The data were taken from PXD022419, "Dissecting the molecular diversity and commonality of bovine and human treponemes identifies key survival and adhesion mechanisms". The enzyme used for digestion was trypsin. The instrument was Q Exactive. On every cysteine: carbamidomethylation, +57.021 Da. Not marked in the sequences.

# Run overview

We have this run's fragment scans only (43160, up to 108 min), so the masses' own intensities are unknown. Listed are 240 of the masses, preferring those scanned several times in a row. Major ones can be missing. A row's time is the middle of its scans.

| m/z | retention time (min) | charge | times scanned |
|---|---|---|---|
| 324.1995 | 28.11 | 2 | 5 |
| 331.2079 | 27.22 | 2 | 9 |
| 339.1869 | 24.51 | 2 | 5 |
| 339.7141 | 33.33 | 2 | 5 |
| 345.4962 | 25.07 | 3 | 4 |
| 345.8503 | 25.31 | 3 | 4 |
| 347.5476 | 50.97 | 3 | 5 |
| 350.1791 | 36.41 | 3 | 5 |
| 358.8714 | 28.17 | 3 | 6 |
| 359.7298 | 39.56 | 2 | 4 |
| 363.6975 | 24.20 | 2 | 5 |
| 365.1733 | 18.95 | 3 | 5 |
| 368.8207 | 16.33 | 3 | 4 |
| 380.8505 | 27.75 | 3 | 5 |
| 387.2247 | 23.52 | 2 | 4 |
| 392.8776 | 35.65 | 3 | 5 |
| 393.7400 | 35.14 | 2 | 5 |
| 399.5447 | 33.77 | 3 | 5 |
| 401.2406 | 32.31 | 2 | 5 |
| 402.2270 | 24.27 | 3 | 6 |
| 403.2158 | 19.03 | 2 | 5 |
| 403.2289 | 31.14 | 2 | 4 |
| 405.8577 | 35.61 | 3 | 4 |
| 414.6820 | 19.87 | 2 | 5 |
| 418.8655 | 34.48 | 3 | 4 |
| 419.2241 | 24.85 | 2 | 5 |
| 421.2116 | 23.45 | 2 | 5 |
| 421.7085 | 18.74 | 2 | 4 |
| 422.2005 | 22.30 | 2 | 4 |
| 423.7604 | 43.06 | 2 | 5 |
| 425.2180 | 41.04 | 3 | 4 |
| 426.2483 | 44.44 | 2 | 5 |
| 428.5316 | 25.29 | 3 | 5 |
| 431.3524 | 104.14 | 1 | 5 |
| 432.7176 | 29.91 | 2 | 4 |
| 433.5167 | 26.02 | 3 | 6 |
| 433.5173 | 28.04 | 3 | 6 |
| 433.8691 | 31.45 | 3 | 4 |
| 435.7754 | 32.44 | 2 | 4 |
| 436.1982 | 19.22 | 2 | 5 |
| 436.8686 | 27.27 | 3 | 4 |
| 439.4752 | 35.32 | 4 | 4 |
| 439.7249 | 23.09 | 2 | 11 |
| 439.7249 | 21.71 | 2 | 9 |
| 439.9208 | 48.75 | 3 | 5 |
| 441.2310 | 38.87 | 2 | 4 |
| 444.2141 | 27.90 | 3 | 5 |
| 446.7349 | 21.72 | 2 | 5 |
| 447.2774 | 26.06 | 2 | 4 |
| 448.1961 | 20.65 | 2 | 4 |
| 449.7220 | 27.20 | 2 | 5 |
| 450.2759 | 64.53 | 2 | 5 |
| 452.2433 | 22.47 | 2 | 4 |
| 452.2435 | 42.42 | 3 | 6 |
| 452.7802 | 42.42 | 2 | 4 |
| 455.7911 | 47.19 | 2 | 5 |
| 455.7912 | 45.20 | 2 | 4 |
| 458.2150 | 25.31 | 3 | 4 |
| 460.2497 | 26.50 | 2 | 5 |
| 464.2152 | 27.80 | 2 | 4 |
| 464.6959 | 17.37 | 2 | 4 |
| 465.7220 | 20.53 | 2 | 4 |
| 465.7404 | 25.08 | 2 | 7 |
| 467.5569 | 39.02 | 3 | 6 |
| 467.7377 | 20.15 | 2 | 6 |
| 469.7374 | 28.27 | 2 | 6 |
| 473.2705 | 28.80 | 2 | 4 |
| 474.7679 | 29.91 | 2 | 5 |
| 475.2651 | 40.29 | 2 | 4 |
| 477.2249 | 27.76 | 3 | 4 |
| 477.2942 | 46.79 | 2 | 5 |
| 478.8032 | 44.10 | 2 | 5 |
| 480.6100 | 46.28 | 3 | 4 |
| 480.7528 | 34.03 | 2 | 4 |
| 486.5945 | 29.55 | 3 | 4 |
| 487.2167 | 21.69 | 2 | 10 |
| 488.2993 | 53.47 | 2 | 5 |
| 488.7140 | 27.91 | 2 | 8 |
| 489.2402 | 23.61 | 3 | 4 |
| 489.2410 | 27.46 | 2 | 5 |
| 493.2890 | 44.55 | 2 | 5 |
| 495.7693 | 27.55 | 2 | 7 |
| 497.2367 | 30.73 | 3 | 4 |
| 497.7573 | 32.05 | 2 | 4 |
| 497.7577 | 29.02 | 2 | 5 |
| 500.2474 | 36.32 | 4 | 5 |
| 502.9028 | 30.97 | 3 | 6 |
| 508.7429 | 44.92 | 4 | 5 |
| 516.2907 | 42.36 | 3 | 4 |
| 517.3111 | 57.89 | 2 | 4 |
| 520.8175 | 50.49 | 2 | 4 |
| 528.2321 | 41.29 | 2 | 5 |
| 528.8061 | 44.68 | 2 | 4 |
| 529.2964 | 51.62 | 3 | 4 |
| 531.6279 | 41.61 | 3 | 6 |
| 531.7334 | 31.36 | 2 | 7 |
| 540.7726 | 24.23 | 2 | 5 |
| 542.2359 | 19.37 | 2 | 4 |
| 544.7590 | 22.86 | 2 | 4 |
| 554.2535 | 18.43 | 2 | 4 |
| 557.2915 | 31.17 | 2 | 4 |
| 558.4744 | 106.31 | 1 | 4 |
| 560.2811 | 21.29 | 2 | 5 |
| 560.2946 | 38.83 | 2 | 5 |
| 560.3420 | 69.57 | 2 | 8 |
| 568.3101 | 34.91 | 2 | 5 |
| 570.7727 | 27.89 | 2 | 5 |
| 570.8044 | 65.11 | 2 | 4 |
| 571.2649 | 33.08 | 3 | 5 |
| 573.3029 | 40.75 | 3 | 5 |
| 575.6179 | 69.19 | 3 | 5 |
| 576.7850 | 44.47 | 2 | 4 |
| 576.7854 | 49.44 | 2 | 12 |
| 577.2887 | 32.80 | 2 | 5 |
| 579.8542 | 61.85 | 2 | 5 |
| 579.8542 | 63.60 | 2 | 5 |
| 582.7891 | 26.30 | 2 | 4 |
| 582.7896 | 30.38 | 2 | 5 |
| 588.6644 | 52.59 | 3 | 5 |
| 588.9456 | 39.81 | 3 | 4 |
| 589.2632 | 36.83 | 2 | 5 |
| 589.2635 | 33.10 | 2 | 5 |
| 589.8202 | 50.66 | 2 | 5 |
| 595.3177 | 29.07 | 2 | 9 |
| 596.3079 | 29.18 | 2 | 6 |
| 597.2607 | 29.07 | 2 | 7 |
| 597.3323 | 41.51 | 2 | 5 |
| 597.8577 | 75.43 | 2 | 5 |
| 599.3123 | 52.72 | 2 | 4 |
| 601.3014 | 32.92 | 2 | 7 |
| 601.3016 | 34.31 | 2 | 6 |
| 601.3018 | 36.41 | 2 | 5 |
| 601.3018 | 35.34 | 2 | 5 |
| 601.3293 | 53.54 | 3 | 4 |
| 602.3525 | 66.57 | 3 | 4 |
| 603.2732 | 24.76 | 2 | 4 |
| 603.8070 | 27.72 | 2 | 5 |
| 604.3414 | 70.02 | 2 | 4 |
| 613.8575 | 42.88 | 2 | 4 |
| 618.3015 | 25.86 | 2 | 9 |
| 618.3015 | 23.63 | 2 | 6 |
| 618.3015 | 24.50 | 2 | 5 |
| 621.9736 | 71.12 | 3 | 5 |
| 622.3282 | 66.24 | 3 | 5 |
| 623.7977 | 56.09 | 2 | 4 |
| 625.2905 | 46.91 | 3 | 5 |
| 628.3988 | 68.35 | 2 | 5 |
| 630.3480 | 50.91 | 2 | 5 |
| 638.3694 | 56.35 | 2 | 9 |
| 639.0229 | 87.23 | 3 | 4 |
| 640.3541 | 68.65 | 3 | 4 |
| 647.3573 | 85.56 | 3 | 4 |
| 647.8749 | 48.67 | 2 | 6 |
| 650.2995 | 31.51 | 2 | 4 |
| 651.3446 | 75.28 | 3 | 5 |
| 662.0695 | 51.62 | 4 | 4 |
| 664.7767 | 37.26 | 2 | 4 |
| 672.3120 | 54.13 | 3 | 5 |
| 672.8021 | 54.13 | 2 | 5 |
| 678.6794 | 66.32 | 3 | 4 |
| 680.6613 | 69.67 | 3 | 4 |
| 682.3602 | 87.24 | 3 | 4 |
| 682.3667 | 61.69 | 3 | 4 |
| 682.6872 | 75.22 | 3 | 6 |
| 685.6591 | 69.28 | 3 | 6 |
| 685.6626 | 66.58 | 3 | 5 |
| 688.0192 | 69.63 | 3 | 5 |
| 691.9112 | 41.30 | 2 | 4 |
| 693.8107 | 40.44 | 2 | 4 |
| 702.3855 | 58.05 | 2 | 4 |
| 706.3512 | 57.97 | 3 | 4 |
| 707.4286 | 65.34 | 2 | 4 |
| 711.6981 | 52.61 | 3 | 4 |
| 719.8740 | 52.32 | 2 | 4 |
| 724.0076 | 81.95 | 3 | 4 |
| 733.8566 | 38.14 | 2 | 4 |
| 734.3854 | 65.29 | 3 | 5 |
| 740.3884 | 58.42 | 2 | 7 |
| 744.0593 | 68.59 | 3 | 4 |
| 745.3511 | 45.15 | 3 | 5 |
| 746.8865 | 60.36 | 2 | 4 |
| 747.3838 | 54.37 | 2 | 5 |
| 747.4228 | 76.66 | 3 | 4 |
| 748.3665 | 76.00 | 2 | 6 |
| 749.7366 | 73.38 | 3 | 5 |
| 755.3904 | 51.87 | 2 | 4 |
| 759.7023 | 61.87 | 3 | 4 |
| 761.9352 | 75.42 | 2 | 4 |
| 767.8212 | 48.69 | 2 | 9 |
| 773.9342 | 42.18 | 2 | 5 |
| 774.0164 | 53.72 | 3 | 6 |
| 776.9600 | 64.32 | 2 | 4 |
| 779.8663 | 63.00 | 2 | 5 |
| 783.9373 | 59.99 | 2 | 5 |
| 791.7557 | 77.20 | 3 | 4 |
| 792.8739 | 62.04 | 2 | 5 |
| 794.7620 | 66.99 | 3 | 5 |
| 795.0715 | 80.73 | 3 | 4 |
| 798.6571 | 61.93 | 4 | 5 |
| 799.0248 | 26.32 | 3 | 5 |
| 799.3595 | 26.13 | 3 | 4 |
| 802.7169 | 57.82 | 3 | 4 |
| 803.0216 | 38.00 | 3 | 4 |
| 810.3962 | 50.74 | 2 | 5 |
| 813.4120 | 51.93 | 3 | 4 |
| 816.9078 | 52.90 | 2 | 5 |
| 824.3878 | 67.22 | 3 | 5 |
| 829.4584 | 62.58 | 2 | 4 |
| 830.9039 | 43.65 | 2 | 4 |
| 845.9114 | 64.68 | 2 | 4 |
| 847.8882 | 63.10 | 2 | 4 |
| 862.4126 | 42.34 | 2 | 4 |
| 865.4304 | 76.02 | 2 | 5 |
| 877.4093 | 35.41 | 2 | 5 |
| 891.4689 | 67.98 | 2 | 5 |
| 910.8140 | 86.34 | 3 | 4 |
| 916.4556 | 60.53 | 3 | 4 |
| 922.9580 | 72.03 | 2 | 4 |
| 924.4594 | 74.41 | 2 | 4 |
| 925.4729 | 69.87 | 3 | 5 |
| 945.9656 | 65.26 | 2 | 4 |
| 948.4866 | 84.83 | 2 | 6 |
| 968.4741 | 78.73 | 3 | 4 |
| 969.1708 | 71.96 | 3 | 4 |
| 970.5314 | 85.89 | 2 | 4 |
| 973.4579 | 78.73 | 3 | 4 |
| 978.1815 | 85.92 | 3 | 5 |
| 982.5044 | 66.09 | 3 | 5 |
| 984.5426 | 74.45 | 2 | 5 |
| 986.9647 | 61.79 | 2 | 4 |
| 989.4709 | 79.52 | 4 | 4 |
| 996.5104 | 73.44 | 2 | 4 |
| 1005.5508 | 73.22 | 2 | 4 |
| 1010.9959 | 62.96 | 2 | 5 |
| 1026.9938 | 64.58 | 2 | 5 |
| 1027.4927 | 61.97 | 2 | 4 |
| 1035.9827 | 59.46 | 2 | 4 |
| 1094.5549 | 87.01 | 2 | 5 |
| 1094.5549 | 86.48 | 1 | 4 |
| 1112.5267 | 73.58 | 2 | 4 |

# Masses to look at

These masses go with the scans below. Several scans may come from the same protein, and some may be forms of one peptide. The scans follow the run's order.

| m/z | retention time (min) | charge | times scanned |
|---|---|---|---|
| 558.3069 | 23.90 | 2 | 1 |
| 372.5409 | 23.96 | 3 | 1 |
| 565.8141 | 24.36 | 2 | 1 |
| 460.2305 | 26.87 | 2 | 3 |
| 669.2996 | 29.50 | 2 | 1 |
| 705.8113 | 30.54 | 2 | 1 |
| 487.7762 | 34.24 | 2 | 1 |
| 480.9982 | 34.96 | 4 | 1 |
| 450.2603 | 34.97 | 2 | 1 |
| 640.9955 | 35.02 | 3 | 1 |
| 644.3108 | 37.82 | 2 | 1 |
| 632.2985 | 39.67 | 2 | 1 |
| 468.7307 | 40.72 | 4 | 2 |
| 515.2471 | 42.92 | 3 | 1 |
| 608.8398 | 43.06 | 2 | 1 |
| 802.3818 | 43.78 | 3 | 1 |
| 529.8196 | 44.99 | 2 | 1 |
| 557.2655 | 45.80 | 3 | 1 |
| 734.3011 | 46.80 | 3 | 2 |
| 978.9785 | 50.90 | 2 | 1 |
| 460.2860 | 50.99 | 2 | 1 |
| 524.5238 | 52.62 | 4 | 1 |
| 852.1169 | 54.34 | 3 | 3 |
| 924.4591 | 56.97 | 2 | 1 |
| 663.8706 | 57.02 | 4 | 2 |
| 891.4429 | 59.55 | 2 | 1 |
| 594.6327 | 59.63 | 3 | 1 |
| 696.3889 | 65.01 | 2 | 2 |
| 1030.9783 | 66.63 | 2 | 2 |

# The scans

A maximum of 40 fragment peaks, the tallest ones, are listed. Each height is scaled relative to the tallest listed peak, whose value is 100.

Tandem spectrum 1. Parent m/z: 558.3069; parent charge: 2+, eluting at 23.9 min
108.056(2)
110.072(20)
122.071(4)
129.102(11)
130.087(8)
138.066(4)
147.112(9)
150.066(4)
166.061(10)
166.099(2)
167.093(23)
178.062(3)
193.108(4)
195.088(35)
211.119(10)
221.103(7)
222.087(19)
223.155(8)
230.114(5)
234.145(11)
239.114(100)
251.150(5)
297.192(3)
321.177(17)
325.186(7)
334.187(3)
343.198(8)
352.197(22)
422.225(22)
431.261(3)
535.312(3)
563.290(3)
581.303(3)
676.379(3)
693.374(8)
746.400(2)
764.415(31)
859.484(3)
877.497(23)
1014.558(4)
Interpretation: THIAGTITSSK
Conf.: confident, 99%
Source protein: Transcriptional regulator MntR (TPE_0797, S5ZYU5, Treponema pedis)
Annotation: 239.114 b2; 764.415 y8; 877.497 y9; 352.197 b3; 422.225 y4; 110.072 immonium H; 321.177 y3; 234.145 y2; 129.102 y1-H2O; 211.119 a2; 147.112 y1; 223.155 HI-CO internal; 693.374 y7; 130.087 y1-NH3; 343.198 IAGT internal; 221.103 b2-H2O; 251.150 HI internal; 230.114 AGT internal; 1014.558 y10; 859.484 y9-H2O; 563.290 b6-H2O; 676.379 b7-H2O; 581.303 b6; 334.187 b3-H2O; 535.312 y5; 746.400 y8-H2O

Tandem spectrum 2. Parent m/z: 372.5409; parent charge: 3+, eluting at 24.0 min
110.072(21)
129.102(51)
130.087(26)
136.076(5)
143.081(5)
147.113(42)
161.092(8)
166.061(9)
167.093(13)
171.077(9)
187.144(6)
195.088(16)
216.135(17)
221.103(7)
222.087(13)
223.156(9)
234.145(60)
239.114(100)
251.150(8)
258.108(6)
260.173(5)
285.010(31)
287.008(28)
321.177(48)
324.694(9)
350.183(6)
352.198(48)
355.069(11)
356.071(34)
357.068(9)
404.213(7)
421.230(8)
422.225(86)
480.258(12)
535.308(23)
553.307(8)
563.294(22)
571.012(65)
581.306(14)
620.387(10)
The same neutral mass as scan 1, in a different charge state and at about the same time. Shared peaks include scan 1's b2, b3, b6, y1, y2, y3, y4 and y5.
Interpretation: THIAGTITSSK
Conf.: confident, 99%
Source protein: Transcriptional regulator MntR (TPE_0797, S5ZYU5, Treponema pedis)
Annotation: 239.114 b2; 422.225 y4; 234.145 y2; 129.102 y1-H2O; 352.198 b3; 321.177 y3; 147.113 y1; 130.087 y1-NH3; 535.308 y5; 563.294 b6-H2O; 110.072 immonium H; 216.135 y2-H2O; 581.306 b6; 480.258 b5; 223.156 HI-CO internal; 251.150 HI internal; 553.307 a6; 161.092 y3(2+); 404.213 y4-H2O; 221.103 b2-H2O

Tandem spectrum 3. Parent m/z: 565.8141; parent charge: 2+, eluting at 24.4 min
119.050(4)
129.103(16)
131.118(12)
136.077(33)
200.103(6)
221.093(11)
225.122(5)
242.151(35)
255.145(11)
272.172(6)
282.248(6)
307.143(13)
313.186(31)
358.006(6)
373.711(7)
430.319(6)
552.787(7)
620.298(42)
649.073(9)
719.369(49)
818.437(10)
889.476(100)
Interpretation: IQAVVSSSSPR
Conf.: confident, 99%
Source protein: 4Fe4S-binding SPASM domain-containing protein (TPE_2227, S6A4R7, Treponema pedis)
Annotation: 889.476 y9; 719.369 y7; 620.298 y6; 242.151 b2; 313.186 b3; 255.145 y2-NH3; 818.437 y8; 272.172 y2; 200.103 QA internal; 225.122 b2-NH3

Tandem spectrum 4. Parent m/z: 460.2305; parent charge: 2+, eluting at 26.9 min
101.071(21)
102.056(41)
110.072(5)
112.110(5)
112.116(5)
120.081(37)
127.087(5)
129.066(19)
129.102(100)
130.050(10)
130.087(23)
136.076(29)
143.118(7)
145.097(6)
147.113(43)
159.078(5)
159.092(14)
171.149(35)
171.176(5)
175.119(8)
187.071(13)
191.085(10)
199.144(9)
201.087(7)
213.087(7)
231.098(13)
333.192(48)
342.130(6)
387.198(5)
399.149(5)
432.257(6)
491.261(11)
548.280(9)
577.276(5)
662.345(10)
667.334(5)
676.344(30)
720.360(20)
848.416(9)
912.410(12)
Interpretation: AGETEVWK
Conf.: confident, 99%
Source protein: Chaperone protein HtpG (htpG, S6A2X0, Treponema pedis)
Annotation: 129.102 y1-H2O; 333.192 y2; 147.113 y1; 102.056 immonium E; 130.087 y1-NH3; 101.071 a2; 129.066 b2; 159.092 immonium W; 662.345 y5; 848.416 y7; 432.257 y3; 387.198 y6-H2O(2+)

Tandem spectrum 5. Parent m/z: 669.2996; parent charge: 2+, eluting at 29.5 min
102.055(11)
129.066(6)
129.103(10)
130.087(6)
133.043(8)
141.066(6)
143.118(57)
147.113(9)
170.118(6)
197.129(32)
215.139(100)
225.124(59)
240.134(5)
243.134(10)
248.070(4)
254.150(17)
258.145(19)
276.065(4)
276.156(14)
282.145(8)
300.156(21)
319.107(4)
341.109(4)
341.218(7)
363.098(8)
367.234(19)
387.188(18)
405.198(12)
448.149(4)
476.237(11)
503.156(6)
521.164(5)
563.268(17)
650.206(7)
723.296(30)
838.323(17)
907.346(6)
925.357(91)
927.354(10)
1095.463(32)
Interpretation: ELGISDCSAEEK
Conf.: confident, 99%
Source protein: Transcriptional regulator MntR (TPE_0797, S5ZYU5, Treponema pedis)
Annotation: 215.139 a2; 925.357 y8; 225.124 b2-H2O; 1095.463 y10; 723.296 y6; 300.156 b3; 258.145 y2-H2O; 387.188 y3-H2O; 838.323 y7; 563.268 y5; 276.156 y2; 405.198 y3; 102.055 a1; 476.237 y4; 129.103 y1-H2O; 243.134 b2; 147.113 y1; 363.098 SDC internal; 133.043 immonium C(cam); 282.145 b3-H2O; 130.087 y1-NH3; 907.346 y8-H2O; 319.107 CSA internal; 276.065 DC internal; 248.070 CS internal; 448.149 CSAE internal

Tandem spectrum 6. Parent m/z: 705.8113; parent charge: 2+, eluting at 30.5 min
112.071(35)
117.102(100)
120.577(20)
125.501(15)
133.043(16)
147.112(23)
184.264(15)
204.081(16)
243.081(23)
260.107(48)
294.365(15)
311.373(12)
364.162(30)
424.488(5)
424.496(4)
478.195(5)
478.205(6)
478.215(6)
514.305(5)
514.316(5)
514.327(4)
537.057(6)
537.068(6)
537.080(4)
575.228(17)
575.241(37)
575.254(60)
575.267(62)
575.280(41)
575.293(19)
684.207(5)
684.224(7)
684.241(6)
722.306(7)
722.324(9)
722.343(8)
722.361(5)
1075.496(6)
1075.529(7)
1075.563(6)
Interpretation: VCTDAAAFPNCGK
Conf.: confident, 99%
Source protein: 4Fe4S-binding SPASM domain-containing protein (TPE_2227, S6A4R7, Treponema pedis)
Annotation: 260.107 b2; 364.162 y3; 147.112 y1; 133.043 immonium C(cam); 722.324 y6; 478.205 y4

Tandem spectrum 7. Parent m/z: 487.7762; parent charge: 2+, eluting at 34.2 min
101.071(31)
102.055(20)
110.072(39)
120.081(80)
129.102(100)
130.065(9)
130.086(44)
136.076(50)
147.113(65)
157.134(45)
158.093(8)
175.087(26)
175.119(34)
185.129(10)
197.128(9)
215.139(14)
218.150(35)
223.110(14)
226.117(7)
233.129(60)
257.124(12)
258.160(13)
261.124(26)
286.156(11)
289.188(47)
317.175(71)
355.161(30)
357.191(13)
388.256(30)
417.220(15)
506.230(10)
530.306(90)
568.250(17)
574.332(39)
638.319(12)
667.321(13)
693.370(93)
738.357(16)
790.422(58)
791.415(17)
Interpretation: ALPYIQNR
Conf.: probable, 90%
Source protein: Putative DNA alkylation repair enzyme (TPE_2053, S5ZPH9, Treponema pedis)
Annotation: 693.370 y5; 530.306 y4; 790.422 y6; 136.076 immonium Y; 157.134 a2; 175.119 y1; 101.071 immonium Q; 417.220 y3; 185.129 b2; 158.093 y1-NH3

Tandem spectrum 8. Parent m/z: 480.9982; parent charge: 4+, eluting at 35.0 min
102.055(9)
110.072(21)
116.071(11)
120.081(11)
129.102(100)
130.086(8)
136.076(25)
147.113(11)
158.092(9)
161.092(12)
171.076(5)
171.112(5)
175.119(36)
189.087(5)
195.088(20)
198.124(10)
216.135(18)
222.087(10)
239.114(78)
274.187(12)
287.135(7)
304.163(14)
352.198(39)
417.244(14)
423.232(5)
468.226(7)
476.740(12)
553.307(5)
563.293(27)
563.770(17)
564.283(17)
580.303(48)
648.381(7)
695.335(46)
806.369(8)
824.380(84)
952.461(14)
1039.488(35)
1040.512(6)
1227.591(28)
Compared with scan 2, this peptide measures about 805.36 Da heavier. Recurring here: scan 2's b2 and b3. Shifted by that mass, divided by the ion's charge: scan 2's y1 to 952.461 (y7 here), y2 to 1039.488 (y8 here), y3(2+) to 563.770 (y9(2+) here), y4 to 1227.591 (y10 here).
Interpretation: THIAGTITSSKEDYLER
Conf.: confident, 99%
Source protein: Transcriptional regulator MntR (TPE_0797, S5ZYU5, Treponema pedis)
Annotation: 824.380 y6; 239.114 b2; 580.303 y4; 695.335 y5; 352.198 b3; 175.119 y1; 1039.488 y8; 1227.591 y10; 563.293 b6-H2O; 136.076 immonium Y; 110.072 immonium H; 216.135 SK internal; 563.770 y9(2+); 952.461 y7; 417.244 y3; 304.163 y2; 476.740 y7(2+); 161.092 TS-CO internal; 198.124 SK-H2O internal; 102.055 immonium E; 158.092 y1-NH3; 806.369 y6-H2O; 287.135 y2-NH3; 468.226 y7-NH3(2+); 423.232 b4; 189.087 TS internal; 171.076 TS-H2O internal

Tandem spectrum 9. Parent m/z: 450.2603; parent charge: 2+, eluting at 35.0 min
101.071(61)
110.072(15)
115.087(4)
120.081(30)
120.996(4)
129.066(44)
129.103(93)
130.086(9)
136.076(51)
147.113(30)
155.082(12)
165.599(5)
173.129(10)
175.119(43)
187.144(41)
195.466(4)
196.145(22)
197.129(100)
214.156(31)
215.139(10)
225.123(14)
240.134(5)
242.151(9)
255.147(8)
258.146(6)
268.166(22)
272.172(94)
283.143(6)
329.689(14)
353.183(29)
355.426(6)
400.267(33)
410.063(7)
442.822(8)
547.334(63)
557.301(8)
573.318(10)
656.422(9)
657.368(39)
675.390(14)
Interpretation: (pyro)-QIQFKPR
Conf.: confident, 99%
Source protein: Chaperone protein HtpG (htpG, S6A2X0, Treponema pedis)
Annotation: 197.129 a2; 272.172 y2; 547.334 y4; 101.071 immonium Q; 175.119 y1; 400.267 y3; 214.156 IQ-CO internal; 120.081 immonium F; 353.183 b3; 329.689 y5-NH3(2+); 675.390 y5; 225.123 b2; 242.151 IQ internal; 255.147 y2-NH3

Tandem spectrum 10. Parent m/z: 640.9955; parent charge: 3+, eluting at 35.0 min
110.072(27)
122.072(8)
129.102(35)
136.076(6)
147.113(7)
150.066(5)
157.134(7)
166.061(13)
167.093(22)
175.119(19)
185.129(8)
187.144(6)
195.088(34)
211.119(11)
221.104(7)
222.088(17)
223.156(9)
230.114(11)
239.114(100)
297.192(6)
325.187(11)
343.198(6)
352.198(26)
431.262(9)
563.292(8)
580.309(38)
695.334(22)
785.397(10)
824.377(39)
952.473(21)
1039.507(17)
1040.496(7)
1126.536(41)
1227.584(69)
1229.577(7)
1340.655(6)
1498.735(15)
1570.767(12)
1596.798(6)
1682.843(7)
The same neutral mass as scan 8, at another charge and at about the same time. Shared peaks include scan 8's b3, y1, y4, y5, y6, y7, y8 and y10.
Interpretation: THIAGTITSSKEDYLER
Conf.: confident, 99%
Source protein: Transcriptional regulator MntR (TPE_0797, S5ZYU5, Treponema pedis)
Annotation: 239.114 b2; 1227.584 y10; 1126.536 y9; 824.377 y6; 580.309 y4; 110.072 immonium H; 352.198 b3; 695.334 y5; 952.473 y7; 175.119 y1; 1039.507 y8; 1498.735 y13; 230.114 AGT internal; 211.119 a2; 785.397 y14(2+); 185.129 IA internal; 563.292 b6-H2O; 221.104 b2-H2O; 157.134 IA-CO internal; 136.076 immonium Y; 343.198 IAGT internal

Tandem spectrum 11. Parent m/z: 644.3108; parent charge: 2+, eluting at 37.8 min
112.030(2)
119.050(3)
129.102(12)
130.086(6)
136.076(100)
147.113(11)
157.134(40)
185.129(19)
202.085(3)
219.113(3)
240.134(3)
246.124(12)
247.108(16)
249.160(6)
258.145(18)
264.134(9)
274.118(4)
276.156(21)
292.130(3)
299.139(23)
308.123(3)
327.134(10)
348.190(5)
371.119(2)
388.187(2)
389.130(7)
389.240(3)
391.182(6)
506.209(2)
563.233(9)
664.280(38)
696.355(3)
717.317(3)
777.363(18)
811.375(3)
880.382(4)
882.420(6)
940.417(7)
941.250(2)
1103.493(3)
Interpretation: AIYYITGDDEK
Conf.: confident, 99%
Source protein: Chaperone protein HtpG (htpG, S6A2X0, Treponema pedis)
Annotation: 136.076 immonium Y; 157.134 a2; 664.280 y6; 299.139 YY-CO internal; 276.156 y2; 185.129 b2; 777.363 y7; 258.145 y2-H2O; 129.102 y1-H2O; 147.113 y1; 327.134 YY internal; 563.233 y5; 940.417 y8; 389.130 TGDD internal; 130.086 y1-NH3; 391.182 y3; 348.190 b3; 1103.493 y9; 506.209 y4

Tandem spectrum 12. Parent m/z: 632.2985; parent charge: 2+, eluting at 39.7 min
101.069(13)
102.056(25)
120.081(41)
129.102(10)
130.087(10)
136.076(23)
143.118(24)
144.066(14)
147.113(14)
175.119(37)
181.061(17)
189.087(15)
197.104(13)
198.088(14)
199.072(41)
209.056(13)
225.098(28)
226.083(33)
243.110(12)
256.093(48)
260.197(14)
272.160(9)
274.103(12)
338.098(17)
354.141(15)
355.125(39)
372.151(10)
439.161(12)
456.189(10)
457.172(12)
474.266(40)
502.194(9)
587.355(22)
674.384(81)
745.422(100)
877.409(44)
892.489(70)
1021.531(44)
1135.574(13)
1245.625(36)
Interpretation: DTGIGMNAEDLK
Conf.: probable, 90%
Source protein: Chaperone protein HtpG (htpG, S6A2X0, Treponema pedis)
Annotation: 256.093 b3-H2O; 877.409 y8; 199.072 b2-H2O; 102.056 immonium E; 189.087 a2; 260.197 y2; 147.113 y1; 274.103 b3; 129.102 y1-H2O; 130.087 y1-NH3
Likely interfering peptide: QNEFASIAVER [z=2] - 175.119 y1; 243.110 b2; 372.151 b3; 474.266 y4; 587.355 y5; 674.384 y6; 745.422 y7; 892.489 y8; 1021.531 y9; 1135.574 y10

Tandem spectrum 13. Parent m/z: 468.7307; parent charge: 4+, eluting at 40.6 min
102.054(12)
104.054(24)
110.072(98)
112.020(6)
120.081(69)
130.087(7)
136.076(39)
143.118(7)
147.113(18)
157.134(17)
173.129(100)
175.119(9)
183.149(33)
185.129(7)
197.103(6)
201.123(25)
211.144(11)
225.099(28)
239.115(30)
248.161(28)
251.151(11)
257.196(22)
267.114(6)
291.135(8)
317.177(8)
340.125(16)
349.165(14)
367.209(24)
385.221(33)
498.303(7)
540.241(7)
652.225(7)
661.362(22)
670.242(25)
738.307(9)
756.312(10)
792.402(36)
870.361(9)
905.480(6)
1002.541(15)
Interpretation: SLSHDSENPLMYIHTK
Conf.: confident, 99%
Source protein: Chaperone protein HtpG (htpG, S6A2X0, Treponema pedis)
Annotation: 173.129 a2; 110.072 immonium H; 136.076 immonium Y; 792.402 y6; 183.149 PL-CO internal; 385.221 y3; 239.115 HT internal; 248.161 y2; 225.099 SH internal; 201.123 b2; 367.209 y3-H2O; 104.054 immonium M; 661.362 y5; 147.113 y1; 340.125 SHD internal; 1002.541 y8; 102.054 immonium E; 211.144 PL internal; 251.151 IH internal; 756.312 b7; 870.361 b8; 738.307 b7-H2O; 130.087 y1-NH3; 498.303 y4; 540.241 b5; 197.103 SH-CO internal; 905.480 y7

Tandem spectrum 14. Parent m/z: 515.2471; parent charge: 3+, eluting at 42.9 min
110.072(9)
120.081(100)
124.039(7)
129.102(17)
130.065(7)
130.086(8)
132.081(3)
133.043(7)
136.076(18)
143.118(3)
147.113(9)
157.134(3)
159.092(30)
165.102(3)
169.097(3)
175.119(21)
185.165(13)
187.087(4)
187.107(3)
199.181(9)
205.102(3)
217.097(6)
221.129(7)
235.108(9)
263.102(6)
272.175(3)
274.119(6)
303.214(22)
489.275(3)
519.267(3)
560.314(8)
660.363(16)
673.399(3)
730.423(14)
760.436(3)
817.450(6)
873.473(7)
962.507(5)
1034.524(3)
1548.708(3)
Interpretation: FDTFCNVLEDKR
Conf.: probable, 90%
Source protein: 4Fe4S-binding SPASM domain-containing protein (TPE_2227, S6A4R7, Treponema pedis)
Annotation: 120.081 immonium F; 303.214 y2; 175.119 y1; 660.363 y5; 235.108 a2; 873.473 y7; 133.043 immonium C(cam); 263.102 b2
Likely interfering peptide: GGWGLAINSR [z=2] - 489.275 y4; 560.314 y5; 673.399 y6; 730.423 y7

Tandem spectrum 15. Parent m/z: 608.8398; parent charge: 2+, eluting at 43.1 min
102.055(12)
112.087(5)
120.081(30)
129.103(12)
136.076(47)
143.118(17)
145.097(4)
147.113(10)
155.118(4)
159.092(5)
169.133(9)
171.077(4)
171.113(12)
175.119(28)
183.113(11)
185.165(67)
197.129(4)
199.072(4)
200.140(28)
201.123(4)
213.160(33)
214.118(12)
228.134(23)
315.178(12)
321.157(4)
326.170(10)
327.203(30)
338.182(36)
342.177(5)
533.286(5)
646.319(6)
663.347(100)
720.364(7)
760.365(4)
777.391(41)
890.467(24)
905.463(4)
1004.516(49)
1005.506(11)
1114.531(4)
Interpretation: LVNLNPVEYR
Conf.: confident, 99%
Source protein: 4Fe4S-binding SPASM domain-containing protein (TPE_2227, S6A4R7, Treponema pedis)
Annotation: 663.347 y5; 185.165 a2; 1004.516 y8; 136.076 immonium Y; 777.391 y6; 338.182 y2; 213.160 b2; 327.203 b3; 175.119 y1; 200.140 NL-CO internal; 890.467 y7; 228.134 NL internal; 214.118 VN internal; 102.055 immonium E; 326.170 PVE internal; 169.133 PV-CO internal; 646.319 y5-NH3; 342.177 NLN internal; 112.087 immonium R-NH3; 197.129 PV internal; 760.365 y6-NH3; 321.157 y2-NH3

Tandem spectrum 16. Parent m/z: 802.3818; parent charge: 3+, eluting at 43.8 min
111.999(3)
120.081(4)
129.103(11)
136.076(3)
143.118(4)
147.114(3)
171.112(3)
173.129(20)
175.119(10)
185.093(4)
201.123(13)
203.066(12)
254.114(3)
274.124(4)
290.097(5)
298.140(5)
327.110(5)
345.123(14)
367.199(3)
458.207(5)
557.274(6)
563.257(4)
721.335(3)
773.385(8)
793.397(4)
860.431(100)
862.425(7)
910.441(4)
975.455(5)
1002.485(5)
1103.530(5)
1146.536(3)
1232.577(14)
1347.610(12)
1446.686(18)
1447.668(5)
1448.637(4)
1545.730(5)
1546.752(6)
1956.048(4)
Interpretation: LSDSPSCIVVDEKDPSLQMER
Conf.: confident, 99%
Source protein: Chaperone protein HtpG (htpG, S6A2X0, Treponema pedis)
Annotation: 860.431 y7; 173.129 a2; 1446.686 y12; 1232.577 y10; 345.123 PSC internal; 201.123 b2; 203.066 SD internal; 1347.610 y11; 175.119 y1; 773.385 y13(2+); 557.274 PSCIV internal; 975.455 y8; 1545.730 b14; 1103.530 y9; 298.140 b3-H2O; 327.110 PSC-H2O internal; 458.207 PSCI internal; 290.097 SDS internal; 185.093 SP internal; 563.257 y4; 274.124 CI internal; 1146.536 y20(2+)

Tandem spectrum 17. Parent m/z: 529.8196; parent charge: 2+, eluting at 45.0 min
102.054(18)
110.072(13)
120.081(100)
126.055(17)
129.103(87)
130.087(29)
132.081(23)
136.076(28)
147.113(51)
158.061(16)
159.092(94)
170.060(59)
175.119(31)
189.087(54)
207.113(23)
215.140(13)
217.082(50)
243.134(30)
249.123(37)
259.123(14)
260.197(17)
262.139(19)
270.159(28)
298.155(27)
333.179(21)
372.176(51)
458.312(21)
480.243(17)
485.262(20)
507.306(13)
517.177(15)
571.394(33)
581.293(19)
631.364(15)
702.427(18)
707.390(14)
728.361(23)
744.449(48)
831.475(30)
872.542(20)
Interpretation: WKIEEIIK
Conf.: likely, 65%
Close rivals: WKIEELIK [unlikely, 30%]
Mass alone cannot separate the I and L versions.
Source protein: Chaperone protein HtpG (htpG, S6A2X0, Treponema pedis)
Annotation under the best match: 159.092 immonium W; 129.103 y1-H2O; 372.176 IEE internal; 147.113 y1; 744.449 y6; 130.087 y1-NH3; 298.155 b2-NH3; 485.262 IEEI internal; 872.542 y7; 102.054 immonium E; 260.197 y2; 631.364 y5
Likely interfering peptide: SEIFTFADK [z=2] - 217.082 b2; 262.139 y2; 333.179 y3; 480.243 y4; 581.293 y5; 728.361 y6

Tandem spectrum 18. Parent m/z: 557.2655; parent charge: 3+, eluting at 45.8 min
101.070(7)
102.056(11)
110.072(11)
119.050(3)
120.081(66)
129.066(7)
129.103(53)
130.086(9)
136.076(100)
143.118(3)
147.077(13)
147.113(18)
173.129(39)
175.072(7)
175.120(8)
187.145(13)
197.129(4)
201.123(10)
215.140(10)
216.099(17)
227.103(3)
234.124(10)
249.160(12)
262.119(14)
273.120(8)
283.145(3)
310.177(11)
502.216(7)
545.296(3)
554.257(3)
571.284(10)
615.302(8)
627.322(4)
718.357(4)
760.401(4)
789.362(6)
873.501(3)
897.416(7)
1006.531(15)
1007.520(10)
Interpretation: SSLKEEDYFNFYK
Conf.: confident, 99%
Source protein: Chaperone protein HtpG (htpG, S6A2X0, Treponema pedis)
Annotation: 136.076 immonium Y; 120.081 immonium F; 129.103 y1-H2O; 173.129 SL-CO internal; 147.113 y1; 262.119 FN internal; 147.077 a2; 102.056 immonium E; 310.177 y2; 571.284 y4; 234.124 FN-CO internal; 201.123 SL internal; 130.086 y1-NH3; 502.216 KEED internal; 175.072 b2; 789.362 b7; 718.357 y5; 554.257 y4-NH3; 545.296 b5

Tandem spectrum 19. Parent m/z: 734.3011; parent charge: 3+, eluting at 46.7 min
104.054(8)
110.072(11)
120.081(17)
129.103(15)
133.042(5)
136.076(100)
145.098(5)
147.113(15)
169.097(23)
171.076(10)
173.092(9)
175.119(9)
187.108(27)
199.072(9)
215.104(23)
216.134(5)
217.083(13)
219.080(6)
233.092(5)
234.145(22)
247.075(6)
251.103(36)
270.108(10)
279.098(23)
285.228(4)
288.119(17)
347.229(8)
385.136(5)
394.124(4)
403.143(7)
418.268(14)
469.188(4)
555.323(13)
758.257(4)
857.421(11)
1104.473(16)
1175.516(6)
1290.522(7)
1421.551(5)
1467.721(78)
Interpretation: VDYDTADMDACEMEHAISK
Conf.: confident, 99%
Source protein: Transcriptional regulator MntR (TPE_0797, S5ZYU5, Treponema pedis)
Annotation: 136.076 immonium Y; 251.103 DY-CO internal; 187.108 a2; 215.104 b2; 279.098 DY internal; 234.145 y2; 288.119 DTA internal; 1104.473 y9; 147.113 y1; 129.103 y1-H2O; 418.268 y4; 217.083 DT internal; 555.323 y5; 110.072 immonium H; 270.108 DTA-H2O internal; 173.092 TA internal; 199.072 DT-H2O internal; 347.229 y3; 104.054 immonium M; 403.143 DTAD internal; 1290.522 y11; 219.080 DM-CO internal; 247.075 DM internal; 1175.516 y10; 216.134 y2-H2O; 133.042 immonium C(cam); 145.098 TA-CO internal; 469.188 MEHA internal; 394.124 DYD internal

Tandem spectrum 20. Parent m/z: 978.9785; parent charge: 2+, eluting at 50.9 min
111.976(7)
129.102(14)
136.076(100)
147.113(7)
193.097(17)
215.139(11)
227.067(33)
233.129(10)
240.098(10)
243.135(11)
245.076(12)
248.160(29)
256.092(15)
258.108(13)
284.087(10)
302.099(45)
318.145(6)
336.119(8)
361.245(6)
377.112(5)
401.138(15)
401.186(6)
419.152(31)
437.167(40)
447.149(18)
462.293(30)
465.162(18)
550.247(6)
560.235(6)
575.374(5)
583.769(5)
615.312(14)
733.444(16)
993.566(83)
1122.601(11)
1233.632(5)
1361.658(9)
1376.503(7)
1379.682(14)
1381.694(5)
Interpretation: EDGYIEQEPYGTITLTK
Conf.: confident, 99%
Source protein: Transcriptional regulator MntR (TPE_0797, S5ZYU5, Treponema pedis)
Annotation: 136.076 immonium Y; 993.566 y9; 302.099 b3; 437.167 a4; 227.067 b2-H2O; 462.293 y4; 248.160 y2; 447.149 b4-H2O; 465.162 b4; 733.444 y7; 129.102 y1-H2O; 258.108 EQ internal; 245.076 b2; 215.139 TI internal; 243.135 IE internal; 1122.601 y10; 284.087 b3-H2O; 240.098 EQ-H2O internal; 336.119 DGY internal; 147.113 y1; 560.235 b5-H2O; 361.245 y3; 318.145 PYG internal; 575.374 y5; 1233.632 y11-NH3

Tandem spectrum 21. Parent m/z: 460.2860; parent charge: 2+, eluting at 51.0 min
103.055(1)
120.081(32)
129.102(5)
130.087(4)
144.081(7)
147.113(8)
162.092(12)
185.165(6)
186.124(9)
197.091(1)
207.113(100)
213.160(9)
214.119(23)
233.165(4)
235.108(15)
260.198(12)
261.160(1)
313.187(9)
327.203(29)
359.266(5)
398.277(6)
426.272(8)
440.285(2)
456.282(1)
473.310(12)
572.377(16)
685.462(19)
Interpretation: SFLVNVLK
Conf.: confident, 99%
Source protein: Transcriptional regulator MntR (TPE_0797, S5ZYU5, Treponema pedis)
Annotation: 207.113 a2; 120.081 immonium F; 327.203 LVN internal; 214.119 VN internal; 685.462 y6; 572.377 y5; 235.108 b2; 260.198 y2; 473.310 y4; 186.124 VN-CO internal; 313.187 VNV internal; 213.160 LV internal; 147.113 y1; 426.272 LVNV internal; 185.165 LV-CO internal; 129.102 y1-H2O; 359.266 y3; 233.165 FL-CO internal; 130.087 y1-NH3; 456.282 y4-NH3; 261.160 FL internal

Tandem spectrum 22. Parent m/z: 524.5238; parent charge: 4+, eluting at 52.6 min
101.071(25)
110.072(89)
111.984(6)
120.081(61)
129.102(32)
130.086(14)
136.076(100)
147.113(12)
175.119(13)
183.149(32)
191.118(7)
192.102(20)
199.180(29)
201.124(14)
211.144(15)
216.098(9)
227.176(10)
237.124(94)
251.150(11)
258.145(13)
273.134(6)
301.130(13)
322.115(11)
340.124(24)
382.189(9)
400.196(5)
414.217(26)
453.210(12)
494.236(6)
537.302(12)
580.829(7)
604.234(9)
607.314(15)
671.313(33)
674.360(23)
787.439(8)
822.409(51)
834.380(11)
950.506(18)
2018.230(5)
Interpretation: TYSDHIAFPIYLHYVQK
Conf.: probable, 90%
Source protein: Chaperone protein HtpG (htpG, S6A2X0, Treponema pedis)
Annotation: 136.076 immonium Y; 237.124 a2; 110.072 immonium H; 120.081 immonium F; 183.149 PI-CO internal; 129.102 y1-H2O; 101.071 immonium Q; 340.124 SDH internal; 674.360 y5; 950.506 y7; 211.144 PI internal; 130.086 y1-NH3; 258.145 y2-NH3; 301.130 HY internal; 147.113 y1; 453.210 SDHI internal; 537.302 y4; 322.115 SDH-H2O internal; 251.150 HI internal; 604.234 b5; 787.439 y6; 580.829 y9(2+); 273.134 HY-CO internal; 400.196 HYV internal

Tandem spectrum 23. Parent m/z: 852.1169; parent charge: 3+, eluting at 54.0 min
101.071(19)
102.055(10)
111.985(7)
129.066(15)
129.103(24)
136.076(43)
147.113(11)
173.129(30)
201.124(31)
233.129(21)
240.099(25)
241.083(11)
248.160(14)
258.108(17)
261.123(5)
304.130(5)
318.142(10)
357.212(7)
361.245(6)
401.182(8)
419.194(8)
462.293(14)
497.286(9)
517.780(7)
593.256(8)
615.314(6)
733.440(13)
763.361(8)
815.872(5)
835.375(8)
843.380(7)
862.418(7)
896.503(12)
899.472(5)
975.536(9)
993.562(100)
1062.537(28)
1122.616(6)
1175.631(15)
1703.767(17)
Relative to scan 20, the neutral mass is about 597.39 Da heavier. The peaks in common include that scan's y1, y2, y3, y4, y7, y9 and y10. Shifted by that mass: scan 20's b3 to 899.472 (b9 here), b4 to 1062.537 (b10 here).
Interpretation: SLVGLKEDGYIEQEPYGTITLTK
Conf.: confident, 99%
Source protein: Transcriptional regulator MntR (TPE_0797, S5ZYU5, Treponema pedis)
Annotation: 993.562 y9; 136.076 immonium Y; 201.124 b2; 173.129 a2; 1062.537 b10; 240.099 EQ-H2O internal; 129.103 y1-H2O; 233.129 PY-CO internal; 101.071 immonium Q; 258.108 EQ internal; 1175.631 b11; 462.293 y4; 248.160 y2; 733.440 y7; 896.503 y8; 147.113 y1; 318.142 PYG internal; 102.055 immonium E; 975.536 y9-H2O; 497.286 y9(2+); 419.194 PYGT internal; 357.212 b4; 1122.616 y10; 361.245 y3; 899.472 b9; 261.123 PY internal

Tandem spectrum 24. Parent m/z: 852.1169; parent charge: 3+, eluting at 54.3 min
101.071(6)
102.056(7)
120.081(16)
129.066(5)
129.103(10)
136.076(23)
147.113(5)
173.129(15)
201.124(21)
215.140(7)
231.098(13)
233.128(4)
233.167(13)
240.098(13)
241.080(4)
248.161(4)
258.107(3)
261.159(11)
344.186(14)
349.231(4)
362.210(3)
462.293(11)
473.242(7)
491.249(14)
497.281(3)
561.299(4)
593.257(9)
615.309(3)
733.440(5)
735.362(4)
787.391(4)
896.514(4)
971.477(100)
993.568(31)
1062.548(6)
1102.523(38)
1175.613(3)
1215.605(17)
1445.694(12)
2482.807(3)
The same precursor as scan 23 and at about the same time. Shared peaks include that scan's b11, y1, y2, y4, y7, y8, y9 and y9(2+).
Interpretation: SLVGLKEDGYIEQEPYGTITLTK
Conf.: probable, 90%
Source protein: Transcriptional regulator MntR (TPE_0797, S5ZYU5, Treponema pedis)
Annotation: 993.568 y9; 136.076 immonium Y; 201.124 b2; 173.129 a2; 462.293 y4; 129.103 y1-H2O; 102.056 immonium E; 101.071 immonium Q; 1062.548 b10; 733.440 y7; 147.113 y1; 248.161 y2; 896.514 y8; 497.281 y9(2+); 1175.613 b11

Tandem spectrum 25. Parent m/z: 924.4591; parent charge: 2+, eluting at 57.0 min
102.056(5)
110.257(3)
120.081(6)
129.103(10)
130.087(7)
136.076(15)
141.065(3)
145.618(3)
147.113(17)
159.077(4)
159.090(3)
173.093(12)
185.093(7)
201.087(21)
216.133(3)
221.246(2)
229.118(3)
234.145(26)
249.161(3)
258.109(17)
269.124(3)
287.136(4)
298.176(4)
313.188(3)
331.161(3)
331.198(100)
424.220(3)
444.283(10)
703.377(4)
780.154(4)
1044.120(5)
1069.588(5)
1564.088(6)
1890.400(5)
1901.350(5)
Interpretation: AEGTQEYTTLFYIPSK
Conf.: probable, 90%
Source protein: Chaperone protein HtpG (htpG, S6A2X0, Treponema pedis)
Annotation: 331.198 y3; 234.145 y2; 201.087 b2; 258.109 b3; 147.113 y1; 136.076 immonium Y; 173.093 a2; 444.283 y4; 129.103 y1-H2O; 185.093 PS internal; 130.087 y1-NH3; 120.081 immonium F; 102.056 immonium E; 1069.588 y9; 298.176 IPS internal; 159.077 GT internal; 287.136 GTQ internal; 313.188 y3-H2O; 269.124 GTQ-H2O internal; 141.065 GT-H2O internal; 216.133 y2-H2O

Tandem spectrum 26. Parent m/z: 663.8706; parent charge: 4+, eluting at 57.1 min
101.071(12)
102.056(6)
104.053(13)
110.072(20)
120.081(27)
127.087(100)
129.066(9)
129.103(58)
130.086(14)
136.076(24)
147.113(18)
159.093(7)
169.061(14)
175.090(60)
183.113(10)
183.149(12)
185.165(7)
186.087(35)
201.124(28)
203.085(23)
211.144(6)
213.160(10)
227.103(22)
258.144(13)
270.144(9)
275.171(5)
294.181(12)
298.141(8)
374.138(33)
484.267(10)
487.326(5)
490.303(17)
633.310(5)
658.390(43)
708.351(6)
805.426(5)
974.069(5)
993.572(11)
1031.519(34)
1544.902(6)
Interpretation: AMGQFTASSVKPILEVNAAHILVQK
Conf.: probable, 90%
Source protein: Chaperone protein HtpG (htpG, S6A2X0, Treponema pedis)
Annotation: 175.090 a2; 129.103 y1-H2O; 120.081 immonium F; 203.085 b2; 110.072 immonium H; 147.113 y1; 130.086 y1-NH3; 104.053 immonium M; 258.144 y2-NH3; 101.071 immonium Q; 993.572 y9; 102.056 immonium E; 1544.902 y14; 275.171 y2; 487.326 y4

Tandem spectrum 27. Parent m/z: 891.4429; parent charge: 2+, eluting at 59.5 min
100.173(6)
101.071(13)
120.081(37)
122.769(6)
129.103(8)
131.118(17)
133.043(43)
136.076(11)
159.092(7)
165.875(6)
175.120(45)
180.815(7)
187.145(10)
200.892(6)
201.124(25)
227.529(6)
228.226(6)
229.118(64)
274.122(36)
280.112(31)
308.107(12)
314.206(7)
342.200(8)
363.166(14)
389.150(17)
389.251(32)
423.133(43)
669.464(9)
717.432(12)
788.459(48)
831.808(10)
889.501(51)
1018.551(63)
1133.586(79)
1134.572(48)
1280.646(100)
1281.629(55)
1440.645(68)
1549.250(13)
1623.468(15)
Interpretation: IDICFDETANTLTIR
Conf.: confident, 99%
Source protein: Chaperone protein HtpG (htpG, S6A2X0, Treponema pedis)
Annotation: 1280.646 y11; 1133.586 y10; 229.118 b2; 1018.551 y9; 889.501 y8; 788.459 y7; 175.120 y1; 133.043 immonium C(cam); 423.133 CFD internal; 120.081 immonium F; 274.122 IC internal; 389.251 y3; 280.112 CF-CO internal; 201.124 a2; 389.150 DIC internal; 717.432 y6; 308.107 CF internal; 342.200 b3; 314.206 a3

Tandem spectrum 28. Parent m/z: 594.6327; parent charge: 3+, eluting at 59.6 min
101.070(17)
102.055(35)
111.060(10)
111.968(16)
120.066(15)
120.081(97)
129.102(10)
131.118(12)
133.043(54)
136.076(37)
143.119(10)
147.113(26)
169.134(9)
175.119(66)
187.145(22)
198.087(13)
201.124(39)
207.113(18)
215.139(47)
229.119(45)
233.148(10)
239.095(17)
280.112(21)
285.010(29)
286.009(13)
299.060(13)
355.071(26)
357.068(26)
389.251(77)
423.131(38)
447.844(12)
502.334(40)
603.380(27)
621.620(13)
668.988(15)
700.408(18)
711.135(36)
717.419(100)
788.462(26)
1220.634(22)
Same neutral mass as scan 27, at another charge and at about the same time. Shared peaks include that scan's b2, y1, y3, y6 and y7.
Interpretation: IDICFDETANTLTIR
Conf.: confident, 99%
Source protein: Chaperone protein HtpG (htpG, S6A2X0, Treponema pedis)
Annotation: 717.419 y6; 120.081 immonium F; 389.251 y3; 175.119 y1; 133.043 immonium C(cam); 215.139 TL internal; 229.119 b2; 502.334 y4; 201.124 a2; 423.131 CFD internal; 102.055 immonium E; 603.380 y5; 788.462 y7; 187.145 TL-CO internal; 700.408 y6-NH3

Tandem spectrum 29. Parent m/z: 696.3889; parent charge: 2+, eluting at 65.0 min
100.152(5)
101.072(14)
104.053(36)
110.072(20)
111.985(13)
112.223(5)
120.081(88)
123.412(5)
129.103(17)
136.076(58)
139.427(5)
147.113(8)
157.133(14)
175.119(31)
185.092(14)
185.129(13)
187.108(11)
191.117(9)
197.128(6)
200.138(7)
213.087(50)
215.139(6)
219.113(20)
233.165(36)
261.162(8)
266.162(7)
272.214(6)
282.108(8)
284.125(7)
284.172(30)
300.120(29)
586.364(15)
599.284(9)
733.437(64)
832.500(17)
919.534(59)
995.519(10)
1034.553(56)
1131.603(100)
Interpretation: IFPDSVFAQIVR
Conf.: confident, 99%
Source protein: 4Fe4S-binding SPASM domain-containing protein (TPE_2227, S6A4R7, Treponema pedis)
Annotation: 1131.603 y10; 120.081 immonium F; 733.437 y6; 919.534 y8; 1034.553 y9; 213.087 PD internal; 233.165 a2; 175.119 y1; 300.120 PDS internal; 219.113 FA internal; 832.500 y7; 586.364 y5; 185.092 PD-CO internal; 101.072 immonium Q; 187.108 SV internal; 191.117 FA-CO internal; 282.108 PDS-H2O internal; 261.162 b2

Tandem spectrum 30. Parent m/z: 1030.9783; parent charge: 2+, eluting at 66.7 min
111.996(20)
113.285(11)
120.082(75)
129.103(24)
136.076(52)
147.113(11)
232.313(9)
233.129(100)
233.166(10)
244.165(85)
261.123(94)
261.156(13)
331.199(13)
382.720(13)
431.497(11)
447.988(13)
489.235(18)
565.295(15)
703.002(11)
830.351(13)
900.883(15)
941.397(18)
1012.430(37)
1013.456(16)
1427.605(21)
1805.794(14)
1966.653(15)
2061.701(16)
Interpretation: FLPYIDNWATCDSFSPK
Conf.: confident, 99%
Source protein: Putative DNA alkylation repair enzyme (TPE_2053, S5ZPH9, Treponema pedis)
Annotation: 233.129 PY-CO internal; 261.123 PY internal; 244.165 y2; 120.082 immonium F; 136.076 immonium Y; 1012.430 y9; 129.103 y1-H2O; 1427.605 y12; 489.235 PYID internal; 941.397 y8; 900.883 y15(2+); 565.295 y5; 331.199 y3; 261.156 b2; 147.113 y1; 233.166 a2

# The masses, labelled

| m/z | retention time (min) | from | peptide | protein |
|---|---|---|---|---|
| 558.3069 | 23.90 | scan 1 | THIAGTITSSK | Transcriptional regulator MntR (S5ZYU5) |
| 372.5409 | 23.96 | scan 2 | THIAGTITSSK | Transcriptional regulator MntR (S5ZYU5) |
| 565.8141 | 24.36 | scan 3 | IQAVVSSSSPR | 4Fe4S-binding SPASM domain-containing protein (S6A4R7) |
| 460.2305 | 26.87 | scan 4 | AGETEVWK | htpG |
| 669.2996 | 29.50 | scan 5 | ELGISDCSAEEK | Transcriptional regulator MntR (S5ZYU5) |
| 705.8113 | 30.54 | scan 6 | VCTDAAAFPNCGK | 4Fe4S-binding SPASM domain-containing protein (S6A4R7) |
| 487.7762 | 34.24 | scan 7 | ALPYIQNR | Putative DNA alkylation repair enzyme (S5ZPH9) |
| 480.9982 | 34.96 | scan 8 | THIAGTITSSKEDYLER | Transcriptional regulator MntR (S5ZYU5) |
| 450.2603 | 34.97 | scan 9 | (pyro)-QIQFKPR | htpG |
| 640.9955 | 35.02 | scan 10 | THIAGTITSSKEDYLER | Transcriptional regulator MntR (S5ZYU5) |
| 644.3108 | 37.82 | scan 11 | AIYYITGDDEK | htpG |
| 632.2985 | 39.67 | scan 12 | DTGIGMNAEDLK | htpG |
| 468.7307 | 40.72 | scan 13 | SLSHDSENPLMYIHTK | htpG |
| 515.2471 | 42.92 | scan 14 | FDTFCNVLEDKR | 4Fe4S-binding SPASM domain-containing protein (S6A4R7) |
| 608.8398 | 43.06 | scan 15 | LVNLNPVEYR | 4Fe4S-binding SPASM domain-containing protein (S6A4R7) |
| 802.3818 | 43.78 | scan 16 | LSDSPSCIVVDEKDPSLQMER | htpG |
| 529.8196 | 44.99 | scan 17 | WKIEEIIK (I or L uncertain) | htpG |
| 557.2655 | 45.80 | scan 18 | SSLKEEDYFNFYK | htpG |
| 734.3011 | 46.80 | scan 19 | VDYDTADMDACEMEHAISK | Transcriptional regulator MntR (S5ZYU5) |
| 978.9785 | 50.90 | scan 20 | EDGYIEQEPYGTITLTK | Transcriptional regulator MntR (S5ZYU5) |
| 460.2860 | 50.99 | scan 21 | SFLVNVLK | Transcriptional regulator MntR (S5ZYU5) |
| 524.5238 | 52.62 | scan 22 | TYSDHIAFPIYLHYVQK | htpG |
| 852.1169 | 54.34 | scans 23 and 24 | SLVGLKEDGYIEQEPYGTITLTK | Transcriptional regulator MntR (S5ZYU5) |
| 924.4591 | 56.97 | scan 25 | AEGTQEYTTLFYIPSK | htpG |
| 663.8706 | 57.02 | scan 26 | AMGQFTASSVKPILEVNAAHILVQK | htpG |
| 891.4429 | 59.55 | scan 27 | IDICFDETANTLTIR | htpG |
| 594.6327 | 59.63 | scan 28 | IDICFDETANTLTIR | htpG |
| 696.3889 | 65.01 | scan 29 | IFPDSVFAQIVR | 4Fe4S-binding SPASM domain-containing protein (S6A4R7) |
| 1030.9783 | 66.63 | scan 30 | FLPYIDNWATCDSFSPK | Putative DNA alkylation repair enzyme (S5ZPH9) |

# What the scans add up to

- Scans 1, 2, 5, 8, 10, 19, 20, 21, 23 and 24: 7 peptides of Transcriptional regulator MntR (TPE_0797, S5ZYU5, Treponema pedis). These scans cover residues 5-21, 53-75, 93-119 and 131-142 of its 142 residues.
- Scans 3, 6, 14, 15 and 29: 5 peptides of 4Fe4S-binding SPASM domain-containing protein (TPE_2227, S6A4R7, Treponema pedis). These scans cover residues 30-42, 61-70, 331-341, 390-401 and 428-439 of its 521 residues.
- Scans 4, 9, 11, 12, 13, 16, 17, 18, 22, 25, 26, 27 and 28: 12 peptides of Chaperone protein HtpG (htpG, S6A2X0, Treponema pedis). These scans cover residues 46-79, 132-139, 188-212, 242-286, 433-443, 536-556 and 560-584 of its 632 residues.
- Scans 7 and 30: 2 peptides of Putative DNA alkylation repair enzyme (TPE_2053, S5ZPH9, Treponema pedis). These scans cover residues 97-113 and 191-198 of its 234 residues.